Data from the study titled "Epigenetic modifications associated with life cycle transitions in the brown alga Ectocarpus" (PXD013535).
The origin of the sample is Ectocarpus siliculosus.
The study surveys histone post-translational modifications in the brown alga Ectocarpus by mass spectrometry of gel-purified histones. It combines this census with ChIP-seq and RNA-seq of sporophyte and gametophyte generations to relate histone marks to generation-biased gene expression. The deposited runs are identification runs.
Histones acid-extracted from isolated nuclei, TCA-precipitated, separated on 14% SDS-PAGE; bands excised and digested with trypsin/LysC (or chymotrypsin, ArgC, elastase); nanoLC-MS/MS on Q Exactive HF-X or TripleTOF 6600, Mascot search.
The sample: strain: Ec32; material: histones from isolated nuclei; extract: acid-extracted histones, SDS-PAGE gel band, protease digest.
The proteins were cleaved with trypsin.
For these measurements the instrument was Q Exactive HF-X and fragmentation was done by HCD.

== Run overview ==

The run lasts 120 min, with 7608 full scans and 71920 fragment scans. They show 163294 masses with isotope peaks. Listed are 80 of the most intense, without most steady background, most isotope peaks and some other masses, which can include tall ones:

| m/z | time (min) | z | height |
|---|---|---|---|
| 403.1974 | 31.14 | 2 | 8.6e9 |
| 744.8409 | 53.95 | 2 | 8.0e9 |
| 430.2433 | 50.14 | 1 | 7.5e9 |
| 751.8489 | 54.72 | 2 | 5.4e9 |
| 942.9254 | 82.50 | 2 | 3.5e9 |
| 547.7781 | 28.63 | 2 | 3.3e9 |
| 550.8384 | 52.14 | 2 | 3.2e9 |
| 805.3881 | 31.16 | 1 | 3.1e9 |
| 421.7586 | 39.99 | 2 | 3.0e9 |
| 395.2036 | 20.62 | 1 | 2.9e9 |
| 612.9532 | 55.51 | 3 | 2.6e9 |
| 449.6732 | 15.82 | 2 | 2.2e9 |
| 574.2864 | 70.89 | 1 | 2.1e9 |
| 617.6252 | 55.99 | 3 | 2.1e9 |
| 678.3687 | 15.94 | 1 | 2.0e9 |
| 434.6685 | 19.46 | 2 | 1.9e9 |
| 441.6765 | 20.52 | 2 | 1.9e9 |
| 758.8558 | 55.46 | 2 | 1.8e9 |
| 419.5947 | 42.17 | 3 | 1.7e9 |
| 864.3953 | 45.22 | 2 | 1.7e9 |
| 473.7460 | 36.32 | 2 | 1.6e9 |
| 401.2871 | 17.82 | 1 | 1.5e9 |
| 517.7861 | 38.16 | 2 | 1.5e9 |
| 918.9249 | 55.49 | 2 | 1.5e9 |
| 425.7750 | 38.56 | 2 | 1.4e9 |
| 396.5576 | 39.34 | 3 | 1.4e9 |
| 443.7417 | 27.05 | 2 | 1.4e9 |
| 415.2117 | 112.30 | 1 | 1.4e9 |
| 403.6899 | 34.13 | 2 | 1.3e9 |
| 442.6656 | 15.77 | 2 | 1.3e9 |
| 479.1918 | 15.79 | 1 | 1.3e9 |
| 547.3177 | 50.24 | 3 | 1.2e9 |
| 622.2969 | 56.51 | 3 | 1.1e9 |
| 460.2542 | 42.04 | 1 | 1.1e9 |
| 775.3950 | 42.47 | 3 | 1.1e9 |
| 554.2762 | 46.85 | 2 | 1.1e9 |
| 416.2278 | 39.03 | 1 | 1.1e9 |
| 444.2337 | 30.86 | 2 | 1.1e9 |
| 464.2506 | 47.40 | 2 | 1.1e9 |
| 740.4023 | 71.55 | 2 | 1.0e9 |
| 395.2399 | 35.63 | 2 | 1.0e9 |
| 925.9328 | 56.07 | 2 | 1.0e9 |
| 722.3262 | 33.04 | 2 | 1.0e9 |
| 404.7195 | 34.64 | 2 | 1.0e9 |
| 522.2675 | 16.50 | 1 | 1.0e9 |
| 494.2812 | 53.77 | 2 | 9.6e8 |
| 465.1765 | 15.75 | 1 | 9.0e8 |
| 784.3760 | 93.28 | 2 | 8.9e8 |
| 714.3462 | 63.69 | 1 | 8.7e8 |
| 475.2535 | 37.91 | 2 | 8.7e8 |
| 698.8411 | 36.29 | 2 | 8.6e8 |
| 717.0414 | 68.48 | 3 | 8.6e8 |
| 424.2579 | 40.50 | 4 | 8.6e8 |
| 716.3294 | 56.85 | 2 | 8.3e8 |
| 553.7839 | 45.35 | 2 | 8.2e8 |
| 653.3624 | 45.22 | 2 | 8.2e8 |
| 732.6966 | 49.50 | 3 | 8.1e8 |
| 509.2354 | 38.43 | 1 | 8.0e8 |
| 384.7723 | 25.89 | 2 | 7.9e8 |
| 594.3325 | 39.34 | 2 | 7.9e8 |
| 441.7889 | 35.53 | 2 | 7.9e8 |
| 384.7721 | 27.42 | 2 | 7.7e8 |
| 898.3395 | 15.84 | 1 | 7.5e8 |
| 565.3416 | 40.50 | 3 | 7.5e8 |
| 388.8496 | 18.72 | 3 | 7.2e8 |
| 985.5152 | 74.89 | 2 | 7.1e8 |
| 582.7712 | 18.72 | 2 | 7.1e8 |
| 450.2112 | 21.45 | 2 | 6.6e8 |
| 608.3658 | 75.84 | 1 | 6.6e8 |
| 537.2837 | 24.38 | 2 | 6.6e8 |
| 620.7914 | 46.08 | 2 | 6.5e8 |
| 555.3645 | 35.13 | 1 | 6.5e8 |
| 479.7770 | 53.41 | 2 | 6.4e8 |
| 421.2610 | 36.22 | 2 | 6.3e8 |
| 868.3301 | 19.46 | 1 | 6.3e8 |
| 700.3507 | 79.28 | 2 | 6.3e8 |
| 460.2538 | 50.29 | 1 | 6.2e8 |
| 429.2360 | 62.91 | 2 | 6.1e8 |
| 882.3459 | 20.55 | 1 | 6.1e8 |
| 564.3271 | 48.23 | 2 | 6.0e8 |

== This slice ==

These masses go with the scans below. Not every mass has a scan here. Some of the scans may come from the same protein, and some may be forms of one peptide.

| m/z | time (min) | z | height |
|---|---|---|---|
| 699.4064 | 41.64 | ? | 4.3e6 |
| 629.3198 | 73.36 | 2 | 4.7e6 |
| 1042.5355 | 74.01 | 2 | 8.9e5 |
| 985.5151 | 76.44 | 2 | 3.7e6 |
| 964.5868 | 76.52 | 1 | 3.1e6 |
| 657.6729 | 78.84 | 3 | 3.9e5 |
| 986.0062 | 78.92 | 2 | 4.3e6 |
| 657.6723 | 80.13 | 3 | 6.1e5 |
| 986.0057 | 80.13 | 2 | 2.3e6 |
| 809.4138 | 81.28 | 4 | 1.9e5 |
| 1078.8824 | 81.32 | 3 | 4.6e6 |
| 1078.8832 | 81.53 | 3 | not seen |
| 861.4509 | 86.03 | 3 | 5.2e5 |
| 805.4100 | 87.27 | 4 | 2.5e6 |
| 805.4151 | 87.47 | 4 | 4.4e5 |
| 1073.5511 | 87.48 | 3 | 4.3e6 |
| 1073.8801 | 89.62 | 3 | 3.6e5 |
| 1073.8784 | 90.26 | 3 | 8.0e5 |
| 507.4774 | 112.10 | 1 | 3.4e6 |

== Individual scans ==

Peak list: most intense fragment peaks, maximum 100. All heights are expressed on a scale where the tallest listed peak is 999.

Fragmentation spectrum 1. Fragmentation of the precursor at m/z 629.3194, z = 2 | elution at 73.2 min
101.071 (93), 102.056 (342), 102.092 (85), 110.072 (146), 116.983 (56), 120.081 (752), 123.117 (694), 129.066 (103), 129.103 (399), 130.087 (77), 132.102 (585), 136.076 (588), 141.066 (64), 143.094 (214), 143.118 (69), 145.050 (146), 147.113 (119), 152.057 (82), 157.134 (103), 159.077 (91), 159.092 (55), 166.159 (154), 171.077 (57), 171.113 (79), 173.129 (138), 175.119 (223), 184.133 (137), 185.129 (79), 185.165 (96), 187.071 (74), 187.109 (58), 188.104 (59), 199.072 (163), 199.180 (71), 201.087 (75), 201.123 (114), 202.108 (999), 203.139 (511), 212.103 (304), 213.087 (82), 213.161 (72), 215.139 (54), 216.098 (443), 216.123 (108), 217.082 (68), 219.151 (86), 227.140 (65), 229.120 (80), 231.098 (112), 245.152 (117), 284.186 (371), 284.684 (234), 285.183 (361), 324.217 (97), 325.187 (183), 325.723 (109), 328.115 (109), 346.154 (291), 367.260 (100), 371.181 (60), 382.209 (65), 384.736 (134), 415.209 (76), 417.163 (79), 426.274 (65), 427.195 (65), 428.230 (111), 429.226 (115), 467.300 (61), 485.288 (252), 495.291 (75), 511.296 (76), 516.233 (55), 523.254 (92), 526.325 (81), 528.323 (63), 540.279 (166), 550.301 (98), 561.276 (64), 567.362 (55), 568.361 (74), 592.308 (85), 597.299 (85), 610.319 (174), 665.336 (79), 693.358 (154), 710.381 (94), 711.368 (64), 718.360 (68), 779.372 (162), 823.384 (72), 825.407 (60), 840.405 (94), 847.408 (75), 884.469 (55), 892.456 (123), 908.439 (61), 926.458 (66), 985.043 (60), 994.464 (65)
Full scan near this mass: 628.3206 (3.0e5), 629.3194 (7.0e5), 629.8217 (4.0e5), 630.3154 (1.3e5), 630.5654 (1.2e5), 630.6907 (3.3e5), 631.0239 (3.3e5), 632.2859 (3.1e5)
Marked peaks:
102.06  immonium E
132.10  y1
185.13  y2-18
188.10  a2
199.07  b2-17
203.14  y2
216.10  b2
427.20  b4
523.25  b5-17
540.28  b5
597.30  b6
693.36  b7-17
710.38  b7
718.36  y7
825.41  b8
908.44  b9-18
926.46  b9
Candidates:
1. TNPNLGLDTEAL - firm, 99%

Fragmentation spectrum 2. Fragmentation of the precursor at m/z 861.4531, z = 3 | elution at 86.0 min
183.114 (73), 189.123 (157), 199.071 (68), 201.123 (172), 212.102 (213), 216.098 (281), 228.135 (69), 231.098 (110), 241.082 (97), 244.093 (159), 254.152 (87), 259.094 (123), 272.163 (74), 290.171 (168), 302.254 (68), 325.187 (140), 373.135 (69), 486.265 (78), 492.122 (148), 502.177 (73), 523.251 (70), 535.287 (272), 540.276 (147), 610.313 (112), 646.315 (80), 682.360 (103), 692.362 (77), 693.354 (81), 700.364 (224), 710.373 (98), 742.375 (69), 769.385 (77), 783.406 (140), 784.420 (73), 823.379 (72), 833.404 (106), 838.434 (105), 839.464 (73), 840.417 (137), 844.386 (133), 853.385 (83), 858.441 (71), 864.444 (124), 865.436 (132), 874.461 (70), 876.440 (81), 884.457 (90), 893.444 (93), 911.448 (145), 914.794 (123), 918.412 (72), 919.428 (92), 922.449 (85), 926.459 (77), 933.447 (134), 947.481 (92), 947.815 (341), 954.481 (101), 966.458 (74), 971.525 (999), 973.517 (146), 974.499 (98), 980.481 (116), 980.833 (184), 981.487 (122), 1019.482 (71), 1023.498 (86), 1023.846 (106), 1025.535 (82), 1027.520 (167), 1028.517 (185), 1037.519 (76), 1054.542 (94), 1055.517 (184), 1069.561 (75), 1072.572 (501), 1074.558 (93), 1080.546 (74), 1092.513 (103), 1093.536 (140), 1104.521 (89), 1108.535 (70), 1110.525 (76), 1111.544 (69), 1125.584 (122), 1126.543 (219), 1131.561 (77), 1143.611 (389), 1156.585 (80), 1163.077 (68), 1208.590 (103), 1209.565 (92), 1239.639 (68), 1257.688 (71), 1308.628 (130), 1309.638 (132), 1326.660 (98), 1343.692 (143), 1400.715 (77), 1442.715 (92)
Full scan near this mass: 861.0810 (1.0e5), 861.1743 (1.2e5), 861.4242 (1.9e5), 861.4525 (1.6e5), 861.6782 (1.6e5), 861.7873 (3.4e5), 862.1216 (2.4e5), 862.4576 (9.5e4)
Relative to scan 1, this peptide measures about 1324.71 Da heavier. Recurring here: that scan's b2, b5, b7 and b9.
Marked peaks:
189.12  y2
199.07  b2-17
216.10  b2
272.16  y3-18
290.17  y3
325.19  int. PNL
486.27  y9(2+)
523.25  b5-17
540.28  b5
682.36  int. PSRNNI
692.36  b7-18
693.35  b7-17
710.37  b7
874.46  y8
926.46  b9
971.53  y9
1069.56  y21-18(2+)
1072.57  y10
1108.54  b11-18
1125.58  y11-18
1126.54  b11
1143.61  y11
1308.63  b13-18
1309.64  b13-17
1326.66  b13
Candidates:
1. TNPNLGLDTEALSLATPSRNNITGL - firm, 99%

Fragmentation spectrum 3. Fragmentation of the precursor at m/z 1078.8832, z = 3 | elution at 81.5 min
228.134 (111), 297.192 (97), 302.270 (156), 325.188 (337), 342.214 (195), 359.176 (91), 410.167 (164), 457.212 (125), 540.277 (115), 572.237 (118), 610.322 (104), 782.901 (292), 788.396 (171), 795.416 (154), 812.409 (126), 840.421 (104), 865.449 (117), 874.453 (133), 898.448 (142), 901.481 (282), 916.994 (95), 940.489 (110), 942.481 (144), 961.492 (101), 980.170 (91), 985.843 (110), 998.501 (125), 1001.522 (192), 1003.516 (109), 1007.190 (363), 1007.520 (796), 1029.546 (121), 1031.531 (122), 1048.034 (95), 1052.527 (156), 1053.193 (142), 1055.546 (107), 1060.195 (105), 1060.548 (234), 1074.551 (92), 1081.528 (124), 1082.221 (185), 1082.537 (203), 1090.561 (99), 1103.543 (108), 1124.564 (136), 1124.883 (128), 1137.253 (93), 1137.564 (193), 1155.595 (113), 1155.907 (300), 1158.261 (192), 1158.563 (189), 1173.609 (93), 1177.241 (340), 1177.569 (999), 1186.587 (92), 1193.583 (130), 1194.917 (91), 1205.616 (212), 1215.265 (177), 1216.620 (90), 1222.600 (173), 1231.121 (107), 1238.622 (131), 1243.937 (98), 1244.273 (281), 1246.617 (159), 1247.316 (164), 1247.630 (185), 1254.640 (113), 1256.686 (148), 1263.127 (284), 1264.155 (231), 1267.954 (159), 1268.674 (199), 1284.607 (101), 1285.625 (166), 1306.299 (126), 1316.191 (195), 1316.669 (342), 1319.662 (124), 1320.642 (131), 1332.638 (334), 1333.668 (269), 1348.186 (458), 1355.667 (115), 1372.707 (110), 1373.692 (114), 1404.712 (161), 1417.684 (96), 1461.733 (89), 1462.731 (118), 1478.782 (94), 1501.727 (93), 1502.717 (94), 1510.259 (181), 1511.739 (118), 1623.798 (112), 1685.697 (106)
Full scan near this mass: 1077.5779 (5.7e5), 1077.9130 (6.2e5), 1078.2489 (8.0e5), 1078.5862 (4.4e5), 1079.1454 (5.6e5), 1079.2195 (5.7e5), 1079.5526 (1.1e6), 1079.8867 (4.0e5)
Compared with scan 2, the neutral mass is about 652.29 Da heavier. The peaks in common include scan 2's b5. Moved by the same mass, divided by the ion's charge: scan 2's y9 to 1623.80 (y14 here), y9(2+) to 812.41 (y14(2+) here).
Marked peaks:
410.17  b4-17
457.21  y3
540.28  b5
572.24  y4
812.41  y14(2+)
898.45  y16(2+)
998.50  y18(2+)
1055.55  y9
1081.53  b21-18(2+)
1090.56  b21(2+)
1173.61  y22-64(2+)
1205.62  y22(2+)
1222.60  b12-17
1231.12  y23-64(2+)
1254.64  y23-17(2+)
1263.13  y23(2+)
1319.66  y24(2+)
1348.19  y25(2+)
1404.71  y26(2+)
1461.73  y27(2+)
1462.73  b28-17(2+)
1510.26  y28(2+)
1623.80  y14
Candidates:
1. TNPNLGLDTEALSLATPSRNNITGLVDYM[+15.9949]K - good, 90%

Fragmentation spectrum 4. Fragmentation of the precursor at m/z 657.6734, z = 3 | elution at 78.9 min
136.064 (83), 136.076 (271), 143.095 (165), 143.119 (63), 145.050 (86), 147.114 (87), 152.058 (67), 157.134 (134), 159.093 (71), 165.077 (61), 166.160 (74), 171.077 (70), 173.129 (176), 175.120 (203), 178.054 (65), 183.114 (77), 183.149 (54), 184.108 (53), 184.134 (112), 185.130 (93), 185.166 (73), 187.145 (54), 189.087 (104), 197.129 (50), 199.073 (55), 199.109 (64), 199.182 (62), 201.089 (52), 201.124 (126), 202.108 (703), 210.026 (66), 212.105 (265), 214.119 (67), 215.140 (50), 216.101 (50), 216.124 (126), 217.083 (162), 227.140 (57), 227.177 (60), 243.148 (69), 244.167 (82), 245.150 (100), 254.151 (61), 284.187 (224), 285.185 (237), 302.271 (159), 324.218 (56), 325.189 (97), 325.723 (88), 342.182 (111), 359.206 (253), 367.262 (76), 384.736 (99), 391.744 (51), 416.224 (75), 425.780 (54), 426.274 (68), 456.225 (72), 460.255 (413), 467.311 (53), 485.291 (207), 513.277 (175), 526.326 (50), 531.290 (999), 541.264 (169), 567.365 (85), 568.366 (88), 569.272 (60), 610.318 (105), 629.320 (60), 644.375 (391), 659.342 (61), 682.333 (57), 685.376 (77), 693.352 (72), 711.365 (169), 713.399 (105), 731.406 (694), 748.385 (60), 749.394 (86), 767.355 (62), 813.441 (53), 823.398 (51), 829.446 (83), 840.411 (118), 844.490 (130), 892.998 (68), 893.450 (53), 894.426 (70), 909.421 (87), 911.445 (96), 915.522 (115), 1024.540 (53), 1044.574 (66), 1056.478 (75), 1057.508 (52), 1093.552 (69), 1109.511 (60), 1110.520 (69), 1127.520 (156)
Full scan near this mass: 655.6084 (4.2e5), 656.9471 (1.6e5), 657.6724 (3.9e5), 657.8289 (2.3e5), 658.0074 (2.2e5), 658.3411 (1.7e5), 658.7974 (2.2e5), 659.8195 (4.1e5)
Marked peaks:
175.12  y1
189.09  a2
199.07  b2-18
217.08  b2
325.19  int. PNL
342.18  y3-17
359.21  y3
460.26  y4
513.28  y5-18
531.29  y5
541.26  b5
610.32  int. PNLGLD
644.38  y6
693.35  b7-18
711.37  b7
713.40  y7-18
731.41  y7
829.45  y16(2+)
844.49  y8
909.42  b9-18
915.52  y9
1044.57  y10
1056.48  b10
1109.51  b11-18
1110.52  b11-18 iso1
1127.52  b11
Candidates:
1. TN[+0.9840]PNLGLDTEALSLATPSR - good, 90%
2. TNPN[+0.9840]LGLDTEALSLATPSR - speculative, 5%

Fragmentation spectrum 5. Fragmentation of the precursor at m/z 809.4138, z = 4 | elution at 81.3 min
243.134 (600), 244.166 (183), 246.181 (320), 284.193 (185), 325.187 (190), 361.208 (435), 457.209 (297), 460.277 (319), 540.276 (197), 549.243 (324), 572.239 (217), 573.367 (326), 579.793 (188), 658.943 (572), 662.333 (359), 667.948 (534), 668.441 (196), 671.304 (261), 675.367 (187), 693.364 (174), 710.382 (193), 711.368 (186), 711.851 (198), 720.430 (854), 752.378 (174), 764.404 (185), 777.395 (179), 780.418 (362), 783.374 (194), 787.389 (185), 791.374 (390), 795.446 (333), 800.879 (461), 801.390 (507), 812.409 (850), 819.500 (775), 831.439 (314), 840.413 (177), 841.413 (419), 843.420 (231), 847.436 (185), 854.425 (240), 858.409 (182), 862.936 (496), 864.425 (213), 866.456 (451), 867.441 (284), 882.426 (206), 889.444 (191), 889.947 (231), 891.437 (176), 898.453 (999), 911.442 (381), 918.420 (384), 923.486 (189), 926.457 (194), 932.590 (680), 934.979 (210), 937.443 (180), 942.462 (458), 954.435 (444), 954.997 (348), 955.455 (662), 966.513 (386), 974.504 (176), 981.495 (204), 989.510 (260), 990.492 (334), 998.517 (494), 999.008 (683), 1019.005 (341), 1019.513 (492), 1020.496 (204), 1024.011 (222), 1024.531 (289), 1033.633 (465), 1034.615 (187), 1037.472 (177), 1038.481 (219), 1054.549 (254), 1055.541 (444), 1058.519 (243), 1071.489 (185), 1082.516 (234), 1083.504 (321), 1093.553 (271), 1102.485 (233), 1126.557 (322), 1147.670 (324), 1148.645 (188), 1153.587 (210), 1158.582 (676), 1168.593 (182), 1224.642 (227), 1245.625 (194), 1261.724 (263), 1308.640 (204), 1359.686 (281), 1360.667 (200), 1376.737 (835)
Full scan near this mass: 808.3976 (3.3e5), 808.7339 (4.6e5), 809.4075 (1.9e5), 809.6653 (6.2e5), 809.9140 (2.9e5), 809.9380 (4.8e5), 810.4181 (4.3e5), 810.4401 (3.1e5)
The same neutral mass as scan 3, at another charge and at about the same time. The peaks in common include scan 3's b5, y3, y4, y9, y14(2+), y16(2+) and y18(2+).
Marked peaks:
325.19  int. PNL
457.21  y3
540.28  b5
572.24  y4
671.30  y5
693.36  b7-17
710.38  b7
711.37  y12-18(2+)
711.85  y12-17(2+)
780.42  y14-64(2+)
812.41  y14(2+)
841.41  y7
854.43  y15-17(2+)
862.94  y15(2+)
866.46  y16-64(2+)
889.44  y16-18(2+)
889.95  y16-17(2+)
898.45  y16(2+)
926.46  b9
942.46  y8
955.00  y17(2+)
966.51  y18-64(2+)
989.51  y18-18(2+)
998.52  y18(2+)
1024.53  b20-18(2+)
1038.48  b10-17
1055.54  y9
1308.64  b13-18
Candidates:
1. TNPNLGLDTEALSLATPSRNNITGLVDYM[+15.9949]K - firm, 99%

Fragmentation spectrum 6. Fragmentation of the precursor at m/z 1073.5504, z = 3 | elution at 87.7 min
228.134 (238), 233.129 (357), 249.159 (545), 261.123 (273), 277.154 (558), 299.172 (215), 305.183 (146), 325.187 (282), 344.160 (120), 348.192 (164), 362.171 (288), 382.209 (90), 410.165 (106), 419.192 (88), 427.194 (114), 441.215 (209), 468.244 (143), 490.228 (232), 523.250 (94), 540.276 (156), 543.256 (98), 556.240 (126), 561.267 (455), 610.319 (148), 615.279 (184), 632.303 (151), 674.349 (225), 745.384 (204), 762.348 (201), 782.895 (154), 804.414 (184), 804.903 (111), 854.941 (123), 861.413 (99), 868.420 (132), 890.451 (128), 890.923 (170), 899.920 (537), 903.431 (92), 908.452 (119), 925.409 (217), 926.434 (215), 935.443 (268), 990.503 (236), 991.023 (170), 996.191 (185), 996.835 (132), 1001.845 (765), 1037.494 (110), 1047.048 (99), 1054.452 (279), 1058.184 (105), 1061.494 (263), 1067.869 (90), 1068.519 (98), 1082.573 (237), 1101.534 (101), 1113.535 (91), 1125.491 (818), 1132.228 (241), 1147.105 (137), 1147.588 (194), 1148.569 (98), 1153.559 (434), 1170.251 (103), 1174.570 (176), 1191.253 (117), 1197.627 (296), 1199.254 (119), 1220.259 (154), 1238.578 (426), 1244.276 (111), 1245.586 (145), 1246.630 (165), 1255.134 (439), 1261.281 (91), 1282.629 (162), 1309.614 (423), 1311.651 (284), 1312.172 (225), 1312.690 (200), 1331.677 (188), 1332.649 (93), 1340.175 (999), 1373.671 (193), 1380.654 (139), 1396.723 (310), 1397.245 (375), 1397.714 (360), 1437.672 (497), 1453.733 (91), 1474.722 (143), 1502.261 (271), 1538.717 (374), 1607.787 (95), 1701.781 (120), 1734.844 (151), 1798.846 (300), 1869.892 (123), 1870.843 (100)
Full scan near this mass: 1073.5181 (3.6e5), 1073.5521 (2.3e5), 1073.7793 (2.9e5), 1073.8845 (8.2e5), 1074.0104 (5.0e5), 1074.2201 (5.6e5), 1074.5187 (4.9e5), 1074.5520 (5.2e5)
Relative to scan 5, the neutral mass is about 16.00 Da lighter. The peaks in common include scan 5's b5. Moved by the same mass, divided by the ion's charge: that scan's y3 to 441.22, y4 to 556.24, y14(2+) to 804.41, y15(2+) to 854.94, y16(2+) to 890.45.
Marked peaks:
261.12  y2-17
325.19  int. PNL
382.21  int. PNLG
410.17  b4-17
427.19  b4
441.22  y3
523.25  b5-17
540.28  b5
556.24  y4
610.32  int. PNLGLD
804.41  y14(2+)
854.94  y15(2+)
890.45  y16(2+)
908.45  b9-18
990.50  y18(2+)
1001.85  y28(3+)
1037.49  b10-18
1047.05  y19(2+)
1067.87  parent-17(3+)
1082.57  y20(2+)
1147.11  b22(2+)
1197.63  b23(2+)
1246.63  y23-17(2+)
1255.13  y23(2+)
1309.61  b13-17
1311.65  y24(2+)
1331.68  y25-17(2+)
1340.18  y25(2+)
1396.72  y26(2+)
1453.73  y27(2+)
1502.26  y28(2+)
Candidates:
1. TNPNLGLDTEALSLATPSRNNITGLVDYMK - firm, 99%

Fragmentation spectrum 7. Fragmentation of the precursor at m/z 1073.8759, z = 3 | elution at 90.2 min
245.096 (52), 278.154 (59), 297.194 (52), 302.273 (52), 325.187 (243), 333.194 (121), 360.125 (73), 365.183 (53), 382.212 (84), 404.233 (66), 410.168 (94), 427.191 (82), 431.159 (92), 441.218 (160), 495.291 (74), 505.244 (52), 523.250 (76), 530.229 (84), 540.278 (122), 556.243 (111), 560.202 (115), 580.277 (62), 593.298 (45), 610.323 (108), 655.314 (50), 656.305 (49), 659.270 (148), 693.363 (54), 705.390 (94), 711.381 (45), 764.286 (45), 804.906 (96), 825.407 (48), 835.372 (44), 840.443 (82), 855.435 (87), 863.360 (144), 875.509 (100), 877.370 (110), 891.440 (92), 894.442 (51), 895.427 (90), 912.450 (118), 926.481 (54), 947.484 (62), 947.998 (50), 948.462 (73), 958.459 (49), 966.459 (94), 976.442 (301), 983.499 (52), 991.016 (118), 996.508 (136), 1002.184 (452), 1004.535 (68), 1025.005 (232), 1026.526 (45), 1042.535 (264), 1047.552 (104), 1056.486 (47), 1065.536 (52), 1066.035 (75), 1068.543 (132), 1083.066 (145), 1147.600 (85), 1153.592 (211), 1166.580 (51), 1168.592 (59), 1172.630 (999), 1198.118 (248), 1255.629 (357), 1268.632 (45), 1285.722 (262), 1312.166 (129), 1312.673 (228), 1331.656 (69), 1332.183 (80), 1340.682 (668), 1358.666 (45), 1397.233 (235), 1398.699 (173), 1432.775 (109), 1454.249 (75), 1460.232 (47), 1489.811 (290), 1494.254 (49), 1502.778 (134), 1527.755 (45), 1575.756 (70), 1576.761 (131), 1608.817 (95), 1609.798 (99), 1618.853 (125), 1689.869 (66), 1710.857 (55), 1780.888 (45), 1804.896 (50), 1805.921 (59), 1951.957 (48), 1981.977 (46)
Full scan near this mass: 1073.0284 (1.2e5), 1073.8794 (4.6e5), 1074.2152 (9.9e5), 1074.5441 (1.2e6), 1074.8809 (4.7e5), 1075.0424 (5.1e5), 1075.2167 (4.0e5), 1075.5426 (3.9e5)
Compared with scan 6, this peptide measures about 0.98 Da heavier. The peaks in common include that scan's b4, b5, y3 and y4. Shifted by that mass, divided by the ion's charge: scan 6's b22(2+) to 1147.60, b23(2+) to 1198.12, y14(2+) to 804.91, y15(2+) to 855.44, y19(2+) to 1047.55.
Marked peaks:
278.15  y2
325.19  int. PNL
382.21  int. PNLG
410.17  b4-17
427.19  b4
441.22  y3
495.29  int. PNLGL
523.25  b5-17
540.28  b5
556.24  y4
580.28  b6-17
610.32  int. PNLGLD
655.31  y5
693.36  b7-17
804.91  y14(2+)
825.41  b8
855.44  y15(2+)
926.48  y8
947.48  y17(2+)
991.02  y18(2+)
1002.18  y28(3+)
1025.01  b20-18(2+)
1047.55  y19(2+)
1083.07  y20(2+)
1147.60  b22(2+)
1153.59  y10
1198.12  b23(2+)
1255.63  y23(2+)
1268.63  y11
1312.17  y24(2+)
1312.67  y24(2+) iso1
1331.66  y25-18(2+)
1332.18  y25-17(2+)
1340.68  y25(2+)
1397.23  y26(2+)
1454.25  y27(2+)
1494.25  y28-17(2+)
1502.78  y28(2+)
1608.82  y14
1780.89  y16
Candidates:
1. TNPNLGLDTEALSLATPSRN[+0.9840]NITGLVDYMK - good, 85%
2. TNPNLGLDTEALSLATPSRNN[+0.9840]ITGLVDYMK - speculative, 15%

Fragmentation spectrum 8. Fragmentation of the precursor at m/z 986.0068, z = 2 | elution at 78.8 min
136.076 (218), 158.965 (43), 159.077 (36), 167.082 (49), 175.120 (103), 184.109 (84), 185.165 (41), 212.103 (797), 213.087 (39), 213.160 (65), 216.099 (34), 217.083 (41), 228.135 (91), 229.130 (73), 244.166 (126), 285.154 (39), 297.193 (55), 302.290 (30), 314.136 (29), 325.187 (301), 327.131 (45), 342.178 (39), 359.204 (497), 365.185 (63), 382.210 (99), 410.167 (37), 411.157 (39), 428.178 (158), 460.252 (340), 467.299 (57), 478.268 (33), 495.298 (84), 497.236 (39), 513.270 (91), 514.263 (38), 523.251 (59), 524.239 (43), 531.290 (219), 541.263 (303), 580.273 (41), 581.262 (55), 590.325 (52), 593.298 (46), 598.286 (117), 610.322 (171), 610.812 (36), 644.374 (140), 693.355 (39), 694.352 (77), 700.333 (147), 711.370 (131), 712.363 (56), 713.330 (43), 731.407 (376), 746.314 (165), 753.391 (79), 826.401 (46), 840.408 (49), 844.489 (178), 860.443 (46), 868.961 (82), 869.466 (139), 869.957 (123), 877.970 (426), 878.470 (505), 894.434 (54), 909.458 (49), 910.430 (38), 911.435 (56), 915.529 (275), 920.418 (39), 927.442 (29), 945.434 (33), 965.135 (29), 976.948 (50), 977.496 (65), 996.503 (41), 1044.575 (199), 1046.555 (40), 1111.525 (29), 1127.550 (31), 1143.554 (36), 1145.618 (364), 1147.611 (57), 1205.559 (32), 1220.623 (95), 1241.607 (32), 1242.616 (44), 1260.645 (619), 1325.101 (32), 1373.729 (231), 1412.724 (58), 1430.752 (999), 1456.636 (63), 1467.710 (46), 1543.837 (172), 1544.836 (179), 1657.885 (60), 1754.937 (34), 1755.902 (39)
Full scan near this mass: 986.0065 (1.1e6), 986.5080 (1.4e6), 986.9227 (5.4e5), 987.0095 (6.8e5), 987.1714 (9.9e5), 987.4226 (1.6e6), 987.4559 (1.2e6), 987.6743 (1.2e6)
Same neutral mass as scan 4, in a different charge state and at about the same time. Recurring here: scan 4's y3, y4, y5, y6, y7, y8, y9 and y10.
Marked peaks:
175.12  y1
184.11  int. PN-28
212.10  int. PN
213.09  int. N[+0.9840]P
217.08  b2
228.14  int. NL
285.15  int. NLG
314.14  b3
325.19  int. PNL
327.13  int. N[+0.9840]PN
342.18  y3-17
359.20  y3
382.21  int. PNLG
410.17  b4-18
411.16  b4-17
428.18  b4
460.25  y4
495.30  int. PNLGL
513.27  a5
514.26  y5-17
523.25  b5-18
524.24  b5-17
531.29  y5
541.26  b5
580.27  b6-18
581.26  b6-17
598.29  b6
610.32  int. PNLGLD
644.37  y6
693.36  b7-18
711.37  b7
731.41  y7
826.40  b8
844.49  y8
868.96  y17-18(2+)
869.47  y17-17(2+)
877.97  y17(2+)
878.47  y17(2+) iso1
915.53  y9
927.44  b9
977.50  parent-17(2+)
1044.58  y10
1145.62  y11
1260.65  y12
1373.73  y13
1430.75  y14
1543.84  y15
1544.84  y15 iso1
1657.89  y16
1754.94  y17
Candidates:
1. TN[+0.9840]PNLGLDTEALSLATPSR - good, 95%

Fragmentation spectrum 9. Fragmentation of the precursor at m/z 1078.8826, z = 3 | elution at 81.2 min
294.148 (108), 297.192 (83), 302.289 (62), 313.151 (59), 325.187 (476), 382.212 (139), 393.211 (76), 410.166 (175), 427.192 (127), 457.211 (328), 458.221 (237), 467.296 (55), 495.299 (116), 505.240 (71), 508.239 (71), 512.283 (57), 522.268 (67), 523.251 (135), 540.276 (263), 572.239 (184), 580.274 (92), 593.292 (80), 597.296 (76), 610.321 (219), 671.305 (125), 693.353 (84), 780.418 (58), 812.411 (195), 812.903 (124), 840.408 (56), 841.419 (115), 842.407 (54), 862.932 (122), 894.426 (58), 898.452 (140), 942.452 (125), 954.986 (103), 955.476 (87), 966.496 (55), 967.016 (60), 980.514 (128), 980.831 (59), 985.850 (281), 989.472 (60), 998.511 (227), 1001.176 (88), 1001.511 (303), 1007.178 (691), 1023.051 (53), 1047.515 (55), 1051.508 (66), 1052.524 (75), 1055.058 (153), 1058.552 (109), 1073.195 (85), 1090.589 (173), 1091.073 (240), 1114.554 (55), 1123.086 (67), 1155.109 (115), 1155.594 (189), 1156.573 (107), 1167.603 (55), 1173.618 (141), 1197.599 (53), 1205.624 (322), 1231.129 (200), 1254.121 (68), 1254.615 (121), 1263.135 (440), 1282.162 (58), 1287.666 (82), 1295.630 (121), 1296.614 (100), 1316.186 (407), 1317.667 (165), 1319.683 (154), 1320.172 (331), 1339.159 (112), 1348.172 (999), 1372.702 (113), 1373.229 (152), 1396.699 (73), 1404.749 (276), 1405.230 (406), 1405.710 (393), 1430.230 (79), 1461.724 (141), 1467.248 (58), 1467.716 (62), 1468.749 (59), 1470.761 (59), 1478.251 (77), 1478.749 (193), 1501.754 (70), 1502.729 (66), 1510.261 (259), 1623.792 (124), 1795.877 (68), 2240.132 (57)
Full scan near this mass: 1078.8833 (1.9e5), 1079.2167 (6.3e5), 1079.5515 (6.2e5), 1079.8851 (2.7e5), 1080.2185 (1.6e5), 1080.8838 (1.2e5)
Same neutral mass as scan 5, in a different charge state and at about the same time. Shared peaks include scan 5's y5, y7, y8, y14(2+), y15(2+), y16(2+), y17(2+) and y18(2+).
Marked peaks:
294.15  y2
313.15  b3
325.19  int. PNL
393.21  y3-64
410.17  b4-17
427.19  b4
457.21  y3
508.24  y4-64
512.28  a5
522.27  b5-18
523.25  b5-17
540.28  b5
572.24  y4
580.27  b6-17
597.30  b6
610.32  int. PNLGLD
671.31  y5
693.35  b7-17
812.41  y14(2+)
841.42  y7
862.93  y15(2+)
898.45  y16(2+)
942.45  y8
954.99  y17(2+)
998.51  y18(2+)
1007.18  y28(3+)
1023.05  y19-64(2+)
1055.06  y19(2+)
1073.20  parent-17(3+)
1090.59  y20(2+)
1123.09  y21-64(2+)
1155.11  y21(2+)
1173.62  y22-64(2+)
1197.60  b23(2+)
1205.62  y22(2+)
1231.13  y23-64(2+)
1254.12  y23-18(2+)
1254.62  y23-17(2+)
1263.14  y23(2+)
1287.67  y24-64(2+)
1316.19  y25-64(2+)
1319.68  y24(2+)
1339.16  y25-18(2+)
1348.17  y25(2+)
1404.75  y26(2+)
1461.72  y27(2+)
1501.75  y28-17(2+)
1510.26  y28(2+)
1623.79  y14
1795.88  b18
Candidates:
1. TNPNLGLDTEALSLATPSRNNITGLVDYM[+15.9949]K - firm, 99%

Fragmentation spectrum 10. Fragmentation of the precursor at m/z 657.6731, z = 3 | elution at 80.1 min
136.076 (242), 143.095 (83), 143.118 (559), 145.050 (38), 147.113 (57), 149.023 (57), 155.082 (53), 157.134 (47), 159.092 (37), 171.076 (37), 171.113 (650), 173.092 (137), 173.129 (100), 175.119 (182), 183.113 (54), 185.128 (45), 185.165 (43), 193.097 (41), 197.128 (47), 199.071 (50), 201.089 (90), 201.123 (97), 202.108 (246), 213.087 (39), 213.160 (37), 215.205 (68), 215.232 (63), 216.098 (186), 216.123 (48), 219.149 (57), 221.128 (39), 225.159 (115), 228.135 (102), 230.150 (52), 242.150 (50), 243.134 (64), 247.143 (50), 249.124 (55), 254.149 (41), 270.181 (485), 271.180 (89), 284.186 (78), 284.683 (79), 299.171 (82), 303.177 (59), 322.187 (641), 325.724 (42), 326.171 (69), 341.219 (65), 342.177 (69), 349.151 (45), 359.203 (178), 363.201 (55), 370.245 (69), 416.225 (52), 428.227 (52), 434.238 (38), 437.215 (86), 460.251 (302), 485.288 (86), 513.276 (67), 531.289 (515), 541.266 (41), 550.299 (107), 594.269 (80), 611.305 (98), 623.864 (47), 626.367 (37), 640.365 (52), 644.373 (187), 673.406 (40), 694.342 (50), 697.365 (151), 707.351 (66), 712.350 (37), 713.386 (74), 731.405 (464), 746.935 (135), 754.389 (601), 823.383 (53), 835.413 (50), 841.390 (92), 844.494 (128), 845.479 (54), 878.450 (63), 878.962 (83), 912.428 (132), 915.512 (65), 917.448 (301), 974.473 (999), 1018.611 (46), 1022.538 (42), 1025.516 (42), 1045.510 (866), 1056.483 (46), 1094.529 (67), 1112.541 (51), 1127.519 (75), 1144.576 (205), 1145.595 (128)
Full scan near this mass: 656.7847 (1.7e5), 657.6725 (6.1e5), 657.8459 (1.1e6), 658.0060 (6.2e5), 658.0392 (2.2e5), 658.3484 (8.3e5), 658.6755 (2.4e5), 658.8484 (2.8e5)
The same precursor as scan 4. A modification may sit on another residue here, which would move the fragments between the two sites. The peaks in common include scan 4's b11, y1, y3, y4, y5, y6, y7 and y8.
Marked peaks:
175.12  y1
199.07  b2-17
216.10  b2
326.17  int. PN[+0.9840]L
342.18  y3-17
359.20  y3
460.25  y4
513.28  y5-18
531.29  y5
541.27  b5
611.31  int. PN[+0.9840]LGLD
626.37  y6-18
644.37  y6
694.34  b7-17
713.39  y7-18
731.41  y7
844.49  y8
878.45  y17(2+)
1056.48  b10
1127.52  b11
Candidates:
1. TNPN[+0.9840]LGLDTEALSLATPSR - good, 90%

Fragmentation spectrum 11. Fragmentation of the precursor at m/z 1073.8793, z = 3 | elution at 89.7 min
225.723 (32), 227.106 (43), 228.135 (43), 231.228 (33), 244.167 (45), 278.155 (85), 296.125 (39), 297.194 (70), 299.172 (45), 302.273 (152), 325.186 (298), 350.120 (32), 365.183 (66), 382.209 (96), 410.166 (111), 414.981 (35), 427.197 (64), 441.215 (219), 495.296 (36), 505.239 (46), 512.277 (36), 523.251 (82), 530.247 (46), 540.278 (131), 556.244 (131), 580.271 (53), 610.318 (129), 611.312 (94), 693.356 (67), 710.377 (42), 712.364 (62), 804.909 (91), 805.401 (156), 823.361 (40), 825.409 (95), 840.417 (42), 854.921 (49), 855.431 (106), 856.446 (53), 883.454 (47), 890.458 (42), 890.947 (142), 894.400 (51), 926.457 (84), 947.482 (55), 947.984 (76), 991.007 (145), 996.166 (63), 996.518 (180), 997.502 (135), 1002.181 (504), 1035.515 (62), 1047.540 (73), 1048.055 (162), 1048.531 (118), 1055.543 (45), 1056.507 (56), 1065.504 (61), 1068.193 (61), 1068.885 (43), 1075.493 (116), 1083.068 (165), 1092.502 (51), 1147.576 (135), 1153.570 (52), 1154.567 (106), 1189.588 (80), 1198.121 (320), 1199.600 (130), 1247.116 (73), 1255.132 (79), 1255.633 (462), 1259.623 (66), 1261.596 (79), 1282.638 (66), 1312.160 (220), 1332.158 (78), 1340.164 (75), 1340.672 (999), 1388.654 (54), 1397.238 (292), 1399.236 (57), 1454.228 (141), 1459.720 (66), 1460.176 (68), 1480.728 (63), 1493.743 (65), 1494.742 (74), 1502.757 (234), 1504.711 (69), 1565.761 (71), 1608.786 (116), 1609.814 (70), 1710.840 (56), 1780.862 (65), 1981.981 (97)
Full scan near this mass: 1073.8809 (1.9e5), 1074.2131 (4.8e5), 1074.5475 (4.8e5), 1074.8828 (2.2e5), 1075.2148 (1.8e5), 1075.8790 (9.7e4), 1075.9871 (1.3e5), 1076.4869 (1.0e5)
Same precursor as scan 7. A modification may sit on another residue here, which would move the fragments between the two sites. Shared peaks include that scan's y20(2+), y23(2+), y24(2+), y25(2+), y26(2+), y27(2+), y28(2+) and y28(3+).
Marked peaks:
228.14  int. NL
278.16  y2
296.13  b3-17
325.19  int. PNL
382.21  int. PNLG
410.17  b4-17
427.20  b4
441.22  y3
523.25  b5-17
540.28  b5
556.24  y4
580.27  b6-17
610.32  int. PNLGLD
693.36  b7-17
710.38  b7
804.91  y14(2+)
825.41  b8
855.43  y15(2+)
890.95  y16(2+)
926.46  b9
947.48  y17(2+)
947.98  y17(2+) iso1
991.01  y18(2+)
1002.18  y28(3+)
1047.54  y19(2+)
1068.19  parent-17(3+)
1083.07  y20(2+)
1147.58  b22(2+)
1154.57  y10
1189.59  b23-17(2+)
1198.12  b23(2+)
1247.12  y23-17(2+)
1255.63  y23(2+)
1312.16  y24(2+)
1332.16  y25-17(2+)
1340.67  y25(2+)
1397.24  y26(2+)
1454.23  y27(2+)
1493.74  b15-17
1494.74  y13-17
1502.76  y28(2+)
1608.79  y14
1780.86  y16
Candidates:
1. TNPNLGLDTEALSLATPSRNN[+0.9840]ITGLVDYMK - tentative, 55%
2. TNPNLGLDTEALSLATPSRN[+0.9840]NITGLVDYMK - tentative, 40%

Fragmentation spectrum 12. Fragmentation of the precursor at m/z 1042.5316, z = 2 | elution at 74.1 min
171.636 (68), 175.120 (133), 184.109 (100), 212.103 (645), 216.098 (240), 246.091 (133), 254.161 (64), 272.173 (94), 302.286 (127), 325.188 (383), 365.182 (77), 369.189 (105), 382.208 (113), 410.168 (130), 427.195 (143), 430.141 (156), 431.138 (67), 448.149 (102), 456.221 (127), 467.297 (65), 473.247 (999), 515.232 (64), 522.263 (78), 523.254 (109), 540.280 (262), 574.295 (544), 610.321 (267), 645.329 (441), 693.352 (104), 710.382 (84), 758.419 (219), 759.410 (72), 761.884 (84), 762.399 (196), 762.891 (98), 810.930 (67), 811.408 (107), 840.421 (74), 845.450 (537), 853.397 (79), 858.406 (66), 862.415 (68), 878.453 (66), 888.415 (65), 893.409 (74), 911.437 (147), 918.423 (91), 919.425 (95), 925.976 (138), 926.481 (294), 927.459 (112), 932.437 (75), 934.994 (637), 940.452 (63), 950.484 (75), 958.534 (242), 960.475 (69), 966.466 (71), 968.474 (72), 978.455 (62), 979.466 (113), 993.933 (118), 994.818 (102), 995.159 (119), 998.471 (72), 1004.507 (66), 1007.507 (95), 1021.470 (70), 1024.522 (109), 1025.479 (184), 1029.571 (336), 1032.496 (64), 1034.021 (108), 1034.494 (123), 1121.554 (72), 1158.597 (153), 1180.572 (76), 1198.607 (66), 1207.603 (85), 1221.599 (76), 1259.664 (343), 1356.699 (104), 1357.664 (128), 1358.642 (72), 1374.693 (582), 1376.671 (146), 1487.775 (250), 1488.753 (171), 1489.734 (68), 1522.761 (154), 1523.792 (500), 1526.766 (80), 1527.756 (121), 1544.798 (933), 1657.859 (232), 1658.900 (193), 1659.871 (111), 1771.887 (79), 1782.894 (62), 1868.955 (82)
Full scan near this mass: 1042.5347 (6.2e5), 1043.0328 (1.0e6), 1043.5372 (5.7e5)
Relative to scan 2, the neutral mass is about 498.29 Da lighter. Recurring here: scan 2's b2, b5 and b7. Shifted by that mass: that scan's y9 to 473.25 (y4 here), y10 to 574.30 (y5 here), y11 to 645.33 (y6 here).
Marked peaks:
184.11  int. NP-28
212.10  int. NP
216.10  b2
325.19  int. PNL
382.21  int. PNLG
410.17  b4-17
427.20  b4
456.22  y4-17
473.25  y4
522.26  b5-18
523.25  b5-17
540.28  b5
574.30  y5
610.32  int. PNLGLD
645.33  y6
693.35  b7-17
710.38  b7
758.42  y7
845.45  y8
925.98  y18-18(2+)
926.48  y18-17(2+)
934.99  y18(2+)
958.53  y9
1029.57  y10
1034.02  parent-17(2+)
1221.60  b12-18
1259.66  y12
1357.66  y13-17
1374.69  y13
1487.78  y14
1526.77  y15-18
1527.76  y15-17
1544.80  y15
1657.86  y16
1868.96  y18
Candidates:
1. TNPNLGLDTEALSLATPSRN - firm, 99%

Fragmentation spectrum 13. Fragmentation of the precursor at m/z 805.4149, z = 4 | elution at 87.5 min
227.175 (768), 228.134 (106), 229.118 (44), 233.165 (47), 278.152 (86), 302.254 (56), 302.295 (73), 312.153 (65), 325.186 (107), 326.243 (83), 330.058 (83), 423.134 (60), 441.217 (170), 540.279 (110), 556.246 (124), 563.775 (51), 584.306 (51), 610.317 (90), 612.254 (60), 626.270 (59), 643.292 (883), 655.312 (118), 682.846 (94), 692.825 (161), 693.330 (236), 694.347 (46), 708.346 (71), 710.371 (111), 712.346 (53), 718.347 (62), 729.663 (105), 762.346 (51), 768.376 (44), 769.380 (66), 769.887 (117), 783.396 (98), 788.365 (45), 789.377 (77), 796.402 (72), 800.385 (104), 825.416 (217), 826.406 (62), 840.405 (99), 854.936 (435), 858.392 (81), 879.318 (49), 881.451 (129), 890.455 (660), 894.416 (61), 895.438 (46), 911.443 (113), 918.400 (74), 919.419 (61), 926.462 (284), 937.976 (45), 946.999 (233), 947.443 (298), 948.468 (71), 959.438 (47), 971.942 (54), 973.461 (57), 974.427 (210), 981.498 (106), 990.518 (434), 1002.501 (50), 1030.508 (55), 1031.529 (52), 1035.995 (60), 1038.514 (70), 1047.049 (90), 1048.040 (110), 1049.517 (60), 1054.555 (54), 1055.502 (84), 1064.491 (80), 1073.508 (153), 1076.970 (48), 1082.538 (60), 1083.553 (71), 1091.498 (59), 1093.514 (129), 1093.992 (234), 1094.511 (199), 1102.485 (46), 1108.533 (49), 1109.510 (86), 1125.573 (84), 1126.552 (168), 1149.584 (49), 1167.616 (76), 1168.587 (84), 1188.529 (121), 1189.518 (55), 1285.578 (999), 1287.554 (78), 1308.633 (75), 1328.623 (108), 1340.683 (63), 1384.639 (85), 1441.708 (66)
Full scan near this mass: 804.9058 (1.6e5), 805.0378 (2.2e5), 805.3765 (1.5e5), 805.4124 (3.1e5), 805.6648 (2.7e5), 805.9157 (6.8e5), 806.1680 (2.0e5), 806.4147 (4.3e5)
The same neutral mass as scan 6, in a different charge state and at about the same time. Recurring here: scan 6's b5, y3, y4, y15(2+), y16(2+), y18(2+) and y19(2+).
Marked peaks:
278.15  y2
325.19  int. PNL
441.22  y3
540.28  b5
556.25  y4
610.32  int. PNLGLD
655.31  y5
710.37  b7
825.42  b8
854.94  y15(2+)
881.45  y16-18(2+)
890.46  y16(2+)
926.46  b9
937.98  y17-18(2+)
947.00  y17(2+)
981.50  y18-18(2+)
990.52  y18(2+)
1047.05  y19(2+)
1055.50  b10
1108.53  b11-18
1109.51  b11-17
1126.55  b11
1308.63  b13-18
Candidates:
1. TNPNLGLDTEALSLATPSRNNITGLVDYMK - good, 90%

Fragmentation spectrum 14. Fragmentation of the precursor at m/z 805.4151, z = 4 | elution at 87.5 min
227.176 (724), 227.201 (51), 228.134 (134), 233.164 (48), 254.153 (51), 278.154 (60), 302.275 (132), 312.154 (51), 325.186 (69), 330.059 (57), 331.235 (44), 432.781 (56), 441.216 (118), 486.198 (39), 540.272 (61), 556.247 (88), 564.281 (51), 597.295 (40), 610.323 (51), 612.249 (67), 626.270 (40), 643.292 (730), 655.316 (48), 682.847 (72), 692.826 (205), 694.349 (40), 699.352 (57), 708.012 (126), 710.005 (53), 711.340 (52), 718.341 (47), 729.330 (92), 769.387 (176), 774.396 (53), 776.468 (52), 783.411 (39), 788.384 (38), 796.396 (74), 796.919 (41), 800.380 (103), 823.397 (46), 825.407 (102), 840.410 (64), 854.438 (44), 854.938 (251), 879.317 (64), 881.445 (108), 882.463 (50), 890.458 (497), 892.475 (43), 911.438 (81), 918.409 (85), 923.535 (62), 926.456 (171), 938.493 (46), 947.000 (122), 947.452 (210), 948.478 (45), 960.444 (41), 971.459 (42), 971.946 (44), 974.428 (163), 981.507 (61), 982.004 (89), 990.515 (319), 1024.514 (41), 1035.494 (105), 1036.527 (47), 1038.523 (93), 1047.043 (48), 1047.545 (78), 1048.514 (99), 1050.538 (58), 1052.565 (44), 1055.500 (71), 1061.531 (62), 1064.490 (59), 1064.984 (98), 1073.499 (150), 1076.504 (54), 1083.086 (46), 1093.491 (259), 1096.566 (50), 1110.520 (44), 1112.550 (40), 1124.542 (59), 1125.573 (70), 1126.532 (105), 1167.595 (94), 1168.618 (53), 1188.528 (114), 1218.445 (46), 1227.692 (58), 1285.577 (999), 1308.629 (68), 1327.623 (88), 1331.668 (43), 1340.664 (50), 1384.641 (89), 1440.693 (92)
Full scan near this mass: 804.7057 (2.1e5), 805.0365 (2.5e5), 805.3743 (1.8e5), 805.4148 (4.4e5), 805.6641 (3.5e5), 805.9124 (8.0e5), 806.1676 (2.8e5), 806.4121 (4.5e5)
The same precursor as scan 13 and at about the same time. Shared peaks include that scan's y3, y4, y5, y15(2+), y16(2+), y17(2+), y18(2+) and y19(2+).
Marked peaks:
278.15  y2
325.19  int. PNL
441.22  y3
540.27  b5
556.25  y4
597.30  b6
610.32  int. PNLGLD
655.32  y5
825.41  b8
854.94  y15(2+)
881.45  y16-18(2+)
890.46  y16(2+)
926.46  b9
938.49  y17-17(2+)
947.00  y17(2+)
981.51  y18-18(2+)
982.00  y18-17(2+)
990.52  y18(2+)
1024.51  b20-18(2+)
1047.04  y19(2+)
1047.55  y19(2+) iso1
1055.50  b10
1126.53  b11
1308.63  b13-18
1331.67  y25-17(2+)
Candidates:
1. TNPNLGLDTEALSLATPSRNNITGLVDYMK - good, 90%

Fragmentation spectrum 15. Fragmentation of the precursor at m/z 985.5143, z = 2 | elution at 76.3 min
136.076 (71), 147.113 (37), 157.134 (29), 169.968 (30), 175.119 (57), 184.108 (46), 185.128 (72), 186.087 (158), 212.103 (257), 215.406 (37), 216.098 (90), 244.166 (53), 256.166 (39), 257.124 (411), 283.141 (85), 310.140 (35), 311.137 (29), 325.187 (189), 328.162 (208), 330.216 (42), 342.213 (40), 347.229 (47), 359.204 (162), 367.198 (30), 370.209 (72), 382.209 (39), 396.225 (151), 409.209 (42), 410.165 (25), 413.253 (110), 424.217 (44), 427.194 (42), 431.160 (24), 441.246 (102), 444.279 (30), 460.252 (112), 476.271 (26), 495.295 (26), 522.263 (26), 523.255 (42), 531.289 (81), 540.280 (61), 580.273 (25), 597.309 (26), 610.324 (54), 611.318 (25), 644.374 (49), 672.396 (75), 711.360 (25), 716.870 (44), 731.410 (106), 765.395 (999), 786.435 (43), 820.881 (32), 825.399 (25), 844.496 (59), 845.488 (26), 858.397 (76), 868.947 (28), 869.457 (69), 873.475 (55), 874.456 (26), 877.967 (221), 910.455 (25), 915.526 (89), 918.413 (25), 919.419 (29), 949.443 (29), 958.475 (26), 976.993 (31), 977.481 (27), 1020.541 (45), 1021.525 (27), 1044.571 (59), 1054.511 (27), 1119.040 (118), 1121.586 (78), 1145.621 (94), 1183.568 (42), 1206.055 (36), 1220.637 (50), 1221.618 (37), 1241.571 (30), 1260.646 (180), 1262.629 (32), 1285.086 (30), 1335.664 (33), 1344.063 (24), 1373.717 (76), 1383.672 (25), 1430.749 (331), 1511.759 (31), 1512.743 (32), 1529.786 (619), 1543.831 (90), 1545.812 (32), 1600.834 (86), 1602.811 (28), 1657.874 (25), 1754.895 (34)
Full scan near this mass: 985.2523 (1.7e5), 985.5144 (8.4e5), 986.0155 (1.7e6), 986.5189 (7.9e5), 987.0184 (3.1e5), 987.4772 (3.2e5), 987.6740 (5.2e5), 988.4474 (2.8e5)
Compared with scan 10, the neutral mass is about 0.98 Da lighter. Recurring here: that scan's b2, y1, y3, y4, y5, y6, y7 and y8. Moved by the same mass, divided by the ion's charge: scan 10's b5 to 540.28, y17(2+) to 877.97.
Marked peaks:
175.12  y1
216.10  b2
325.19  int. PNL
359.20  y3
382.21  int. PNLG
410.17  b4-17
427.19  b4
460.25  y4
495.30  int. PNLGL
522.26  b5-18
523.26  b5-17
531.29  y5
540.28  b5
580.27  b6-17
610.32  int. PNLGLD
644.37  y6
731.41  y7
844.50  y8
869.46  y17-17(2+)
877.97  y17(2+)
915.53  y9
976.99  parent-17(2+)
1044.57  y10
1145.62  y11
1221.62  b12-18
1260.65  y12
1373.72  y13
1430.75  y14
1543.83  y15
1657.87  y16
Candidates:
1. TNPNLGLDTEALSLATPSR - firm, 99%

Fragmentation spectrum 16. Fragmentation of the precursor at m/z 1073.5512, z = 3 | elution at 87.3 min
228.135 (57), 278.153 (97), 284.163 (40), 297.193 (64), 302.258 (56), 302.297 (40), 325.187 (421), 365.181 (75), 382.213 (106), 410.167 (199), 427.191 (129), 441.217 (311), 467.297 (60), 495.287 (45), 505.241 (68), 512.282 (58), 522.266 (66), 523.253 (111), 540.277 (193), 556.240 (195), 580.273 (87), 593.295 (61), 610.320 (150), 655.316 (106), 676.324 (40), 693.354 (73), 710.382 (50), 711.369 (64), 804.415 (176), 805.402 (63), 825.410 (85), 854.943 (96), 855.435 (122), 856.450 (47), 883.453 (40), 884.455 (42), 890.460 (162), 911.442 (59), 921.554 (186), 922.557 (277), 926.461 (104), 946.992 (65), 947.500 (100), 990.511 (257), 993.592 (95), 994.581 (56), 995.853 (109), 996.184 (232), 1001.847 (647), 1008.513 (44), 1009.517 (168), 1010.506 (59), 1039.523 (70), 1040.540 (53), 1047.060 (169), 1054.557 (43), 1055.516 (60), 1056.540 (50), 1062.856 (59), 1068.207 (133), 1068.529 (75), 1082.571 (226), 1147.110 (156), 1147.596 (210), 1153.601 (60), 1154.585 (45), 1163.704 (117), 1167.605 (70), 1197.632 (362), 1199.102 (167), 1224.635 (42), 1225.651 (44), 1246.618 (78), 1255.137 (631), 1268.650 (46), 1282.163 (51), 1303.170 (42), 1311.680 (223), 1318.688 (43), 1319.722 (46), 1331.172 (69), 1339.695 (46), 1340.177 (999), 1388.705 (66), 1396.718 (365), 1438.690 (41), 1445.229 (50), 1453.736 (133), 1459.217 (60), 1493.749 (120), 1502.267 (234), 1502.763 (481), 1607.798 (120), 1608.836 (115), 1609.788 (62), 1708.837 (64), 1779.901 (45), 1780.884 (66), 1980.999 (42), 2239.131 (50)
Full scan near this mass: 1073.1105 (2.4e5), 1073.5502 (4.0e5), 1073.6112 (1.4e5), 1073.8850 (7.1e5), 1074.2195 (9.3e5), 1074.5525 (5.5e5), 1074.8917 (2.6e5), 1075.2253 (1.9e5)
Same neutral mass as scan 14, at another charge and at about the same time. Recurring here: scan 14's y3, y4, y5, y15(2+), y16(2+), y17(2+), y18(2+) and y19(2+).
Marked peaks:
228.14  int. NL
278.15  y2
325.19  int. PNL
410.17  b4-17
427.19  b4
441.22  y3
512.28  a5
522.27  b5-18
523.25  b5-17
540.28  b5
556.24  y4
580.27  b6-17
610.32  int. PNLGLD
655.32  y5
693.35  b7-17
710.38  b7
804.42  y14(2+)
825.41  b8
854.94  y15(2+)
890.46  y16(2+)
926.46  b9
946.99  y17(2+)
947.50  y17(2+) iso1
990.51  y18(2+)
1001.85  y28(3+)
1047.06  y19(2+)
1055.52  b10
1082.57  y20(2+)
1147.11  b22(2+)
1153.60  y10
1197.63  b23(2+)
1246.62  y23-17(2+)
1255.14  y23(2+)
1303.17  y24-17(2+)
1311.68  y24(2+)
1331.17  y25-18(2+)
1340.18  y25(2+)
1396.72  y26(2+)
1445.23  y27-17(2+)
1453.74  y27(2+)
1493.75  b15-17
1502.27  y28(2+)
1502.76  y28(2+) iso1
1607.80  y14
1708.84  y15
1779.90  y16
Candidates:
1. TNPNLGLDTEALSLATPSRNNITGLVDYMK - firm, 99%

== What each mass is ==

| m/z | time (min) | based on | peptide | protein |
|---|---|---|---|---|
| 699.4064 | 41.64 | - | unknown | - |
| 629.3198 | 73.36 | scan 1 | TNPNLGLDTEAL | psbV |
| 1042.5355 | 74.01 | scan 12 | TNPNLGLDTEALSLATPSRN | psbV |
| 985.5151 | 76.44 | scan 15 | TNPNLGLDTEALSLATPSR | psbV |
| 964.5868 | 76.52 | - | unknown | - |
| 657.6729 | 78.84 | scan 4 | TN[+0.9840]PNLGLDTEALSLATPSR (site uncertain) | psbV |
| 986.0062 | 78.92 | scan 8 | TN[+0.9840]PNLGLDTEALSLATPSR | psbV |
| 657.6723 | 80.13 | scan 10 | TNPN[+0.9840]LGLDTEALSLATPSR | psbV |
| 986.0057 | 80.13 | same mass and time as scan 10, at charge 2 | TNPN[+0.9840]LGLDTEALSLATPSR | psbV |
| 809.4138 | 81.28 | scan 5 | TNPNLGLDTEALSLATPSRNNITGLVDYM[+15.9949]K | psbV |
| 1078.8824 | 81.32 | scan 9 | TNPNLGLDTEALSLATPSRNNITGLVDYM[+15.9949]K | psbV |
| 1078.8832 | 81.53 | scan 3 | TNPNLGLDTEALSLATPSRNNITGLVDYM[+15.9949]K | psbV |
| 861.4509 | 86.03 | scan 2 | TNPNLGLDTEALSLATPSRNNITGL | psbV |
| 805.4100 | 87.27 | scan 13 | TNPNLGLDTEALSLATPSRNNITGLVDYMK | psbV |
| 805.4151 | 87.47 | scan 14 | TNPNLGLDTEALSLATPSRNNITGLVDYMK | psbV |
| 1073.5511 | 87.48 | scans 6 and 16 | TNPNLGLDTEALSLATPSRNNITGLVDYMK | psbV |
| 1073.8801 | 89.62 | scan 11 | TNPNLGLDTEALSLATPSRNN[+0.9840]ITGLVDYMK (site uncertain) | psbV |
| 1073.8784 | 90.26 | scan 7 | TNPNLGLDTEALSLATPSRN[+0.9840]NITGLVDYMK (site uncertain) | psbV |
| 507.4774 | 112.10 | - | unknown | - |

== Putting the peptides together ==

- Scans 1, 2, 3, 4, 5, 6, 7, 8, 9, 10, 11, 12, 13, 14, 15 and 16: 5 peptides of Photosystem II extrinsic protein V (psbV, D1J771). These scans cover residues 72-101 of its 161 residues.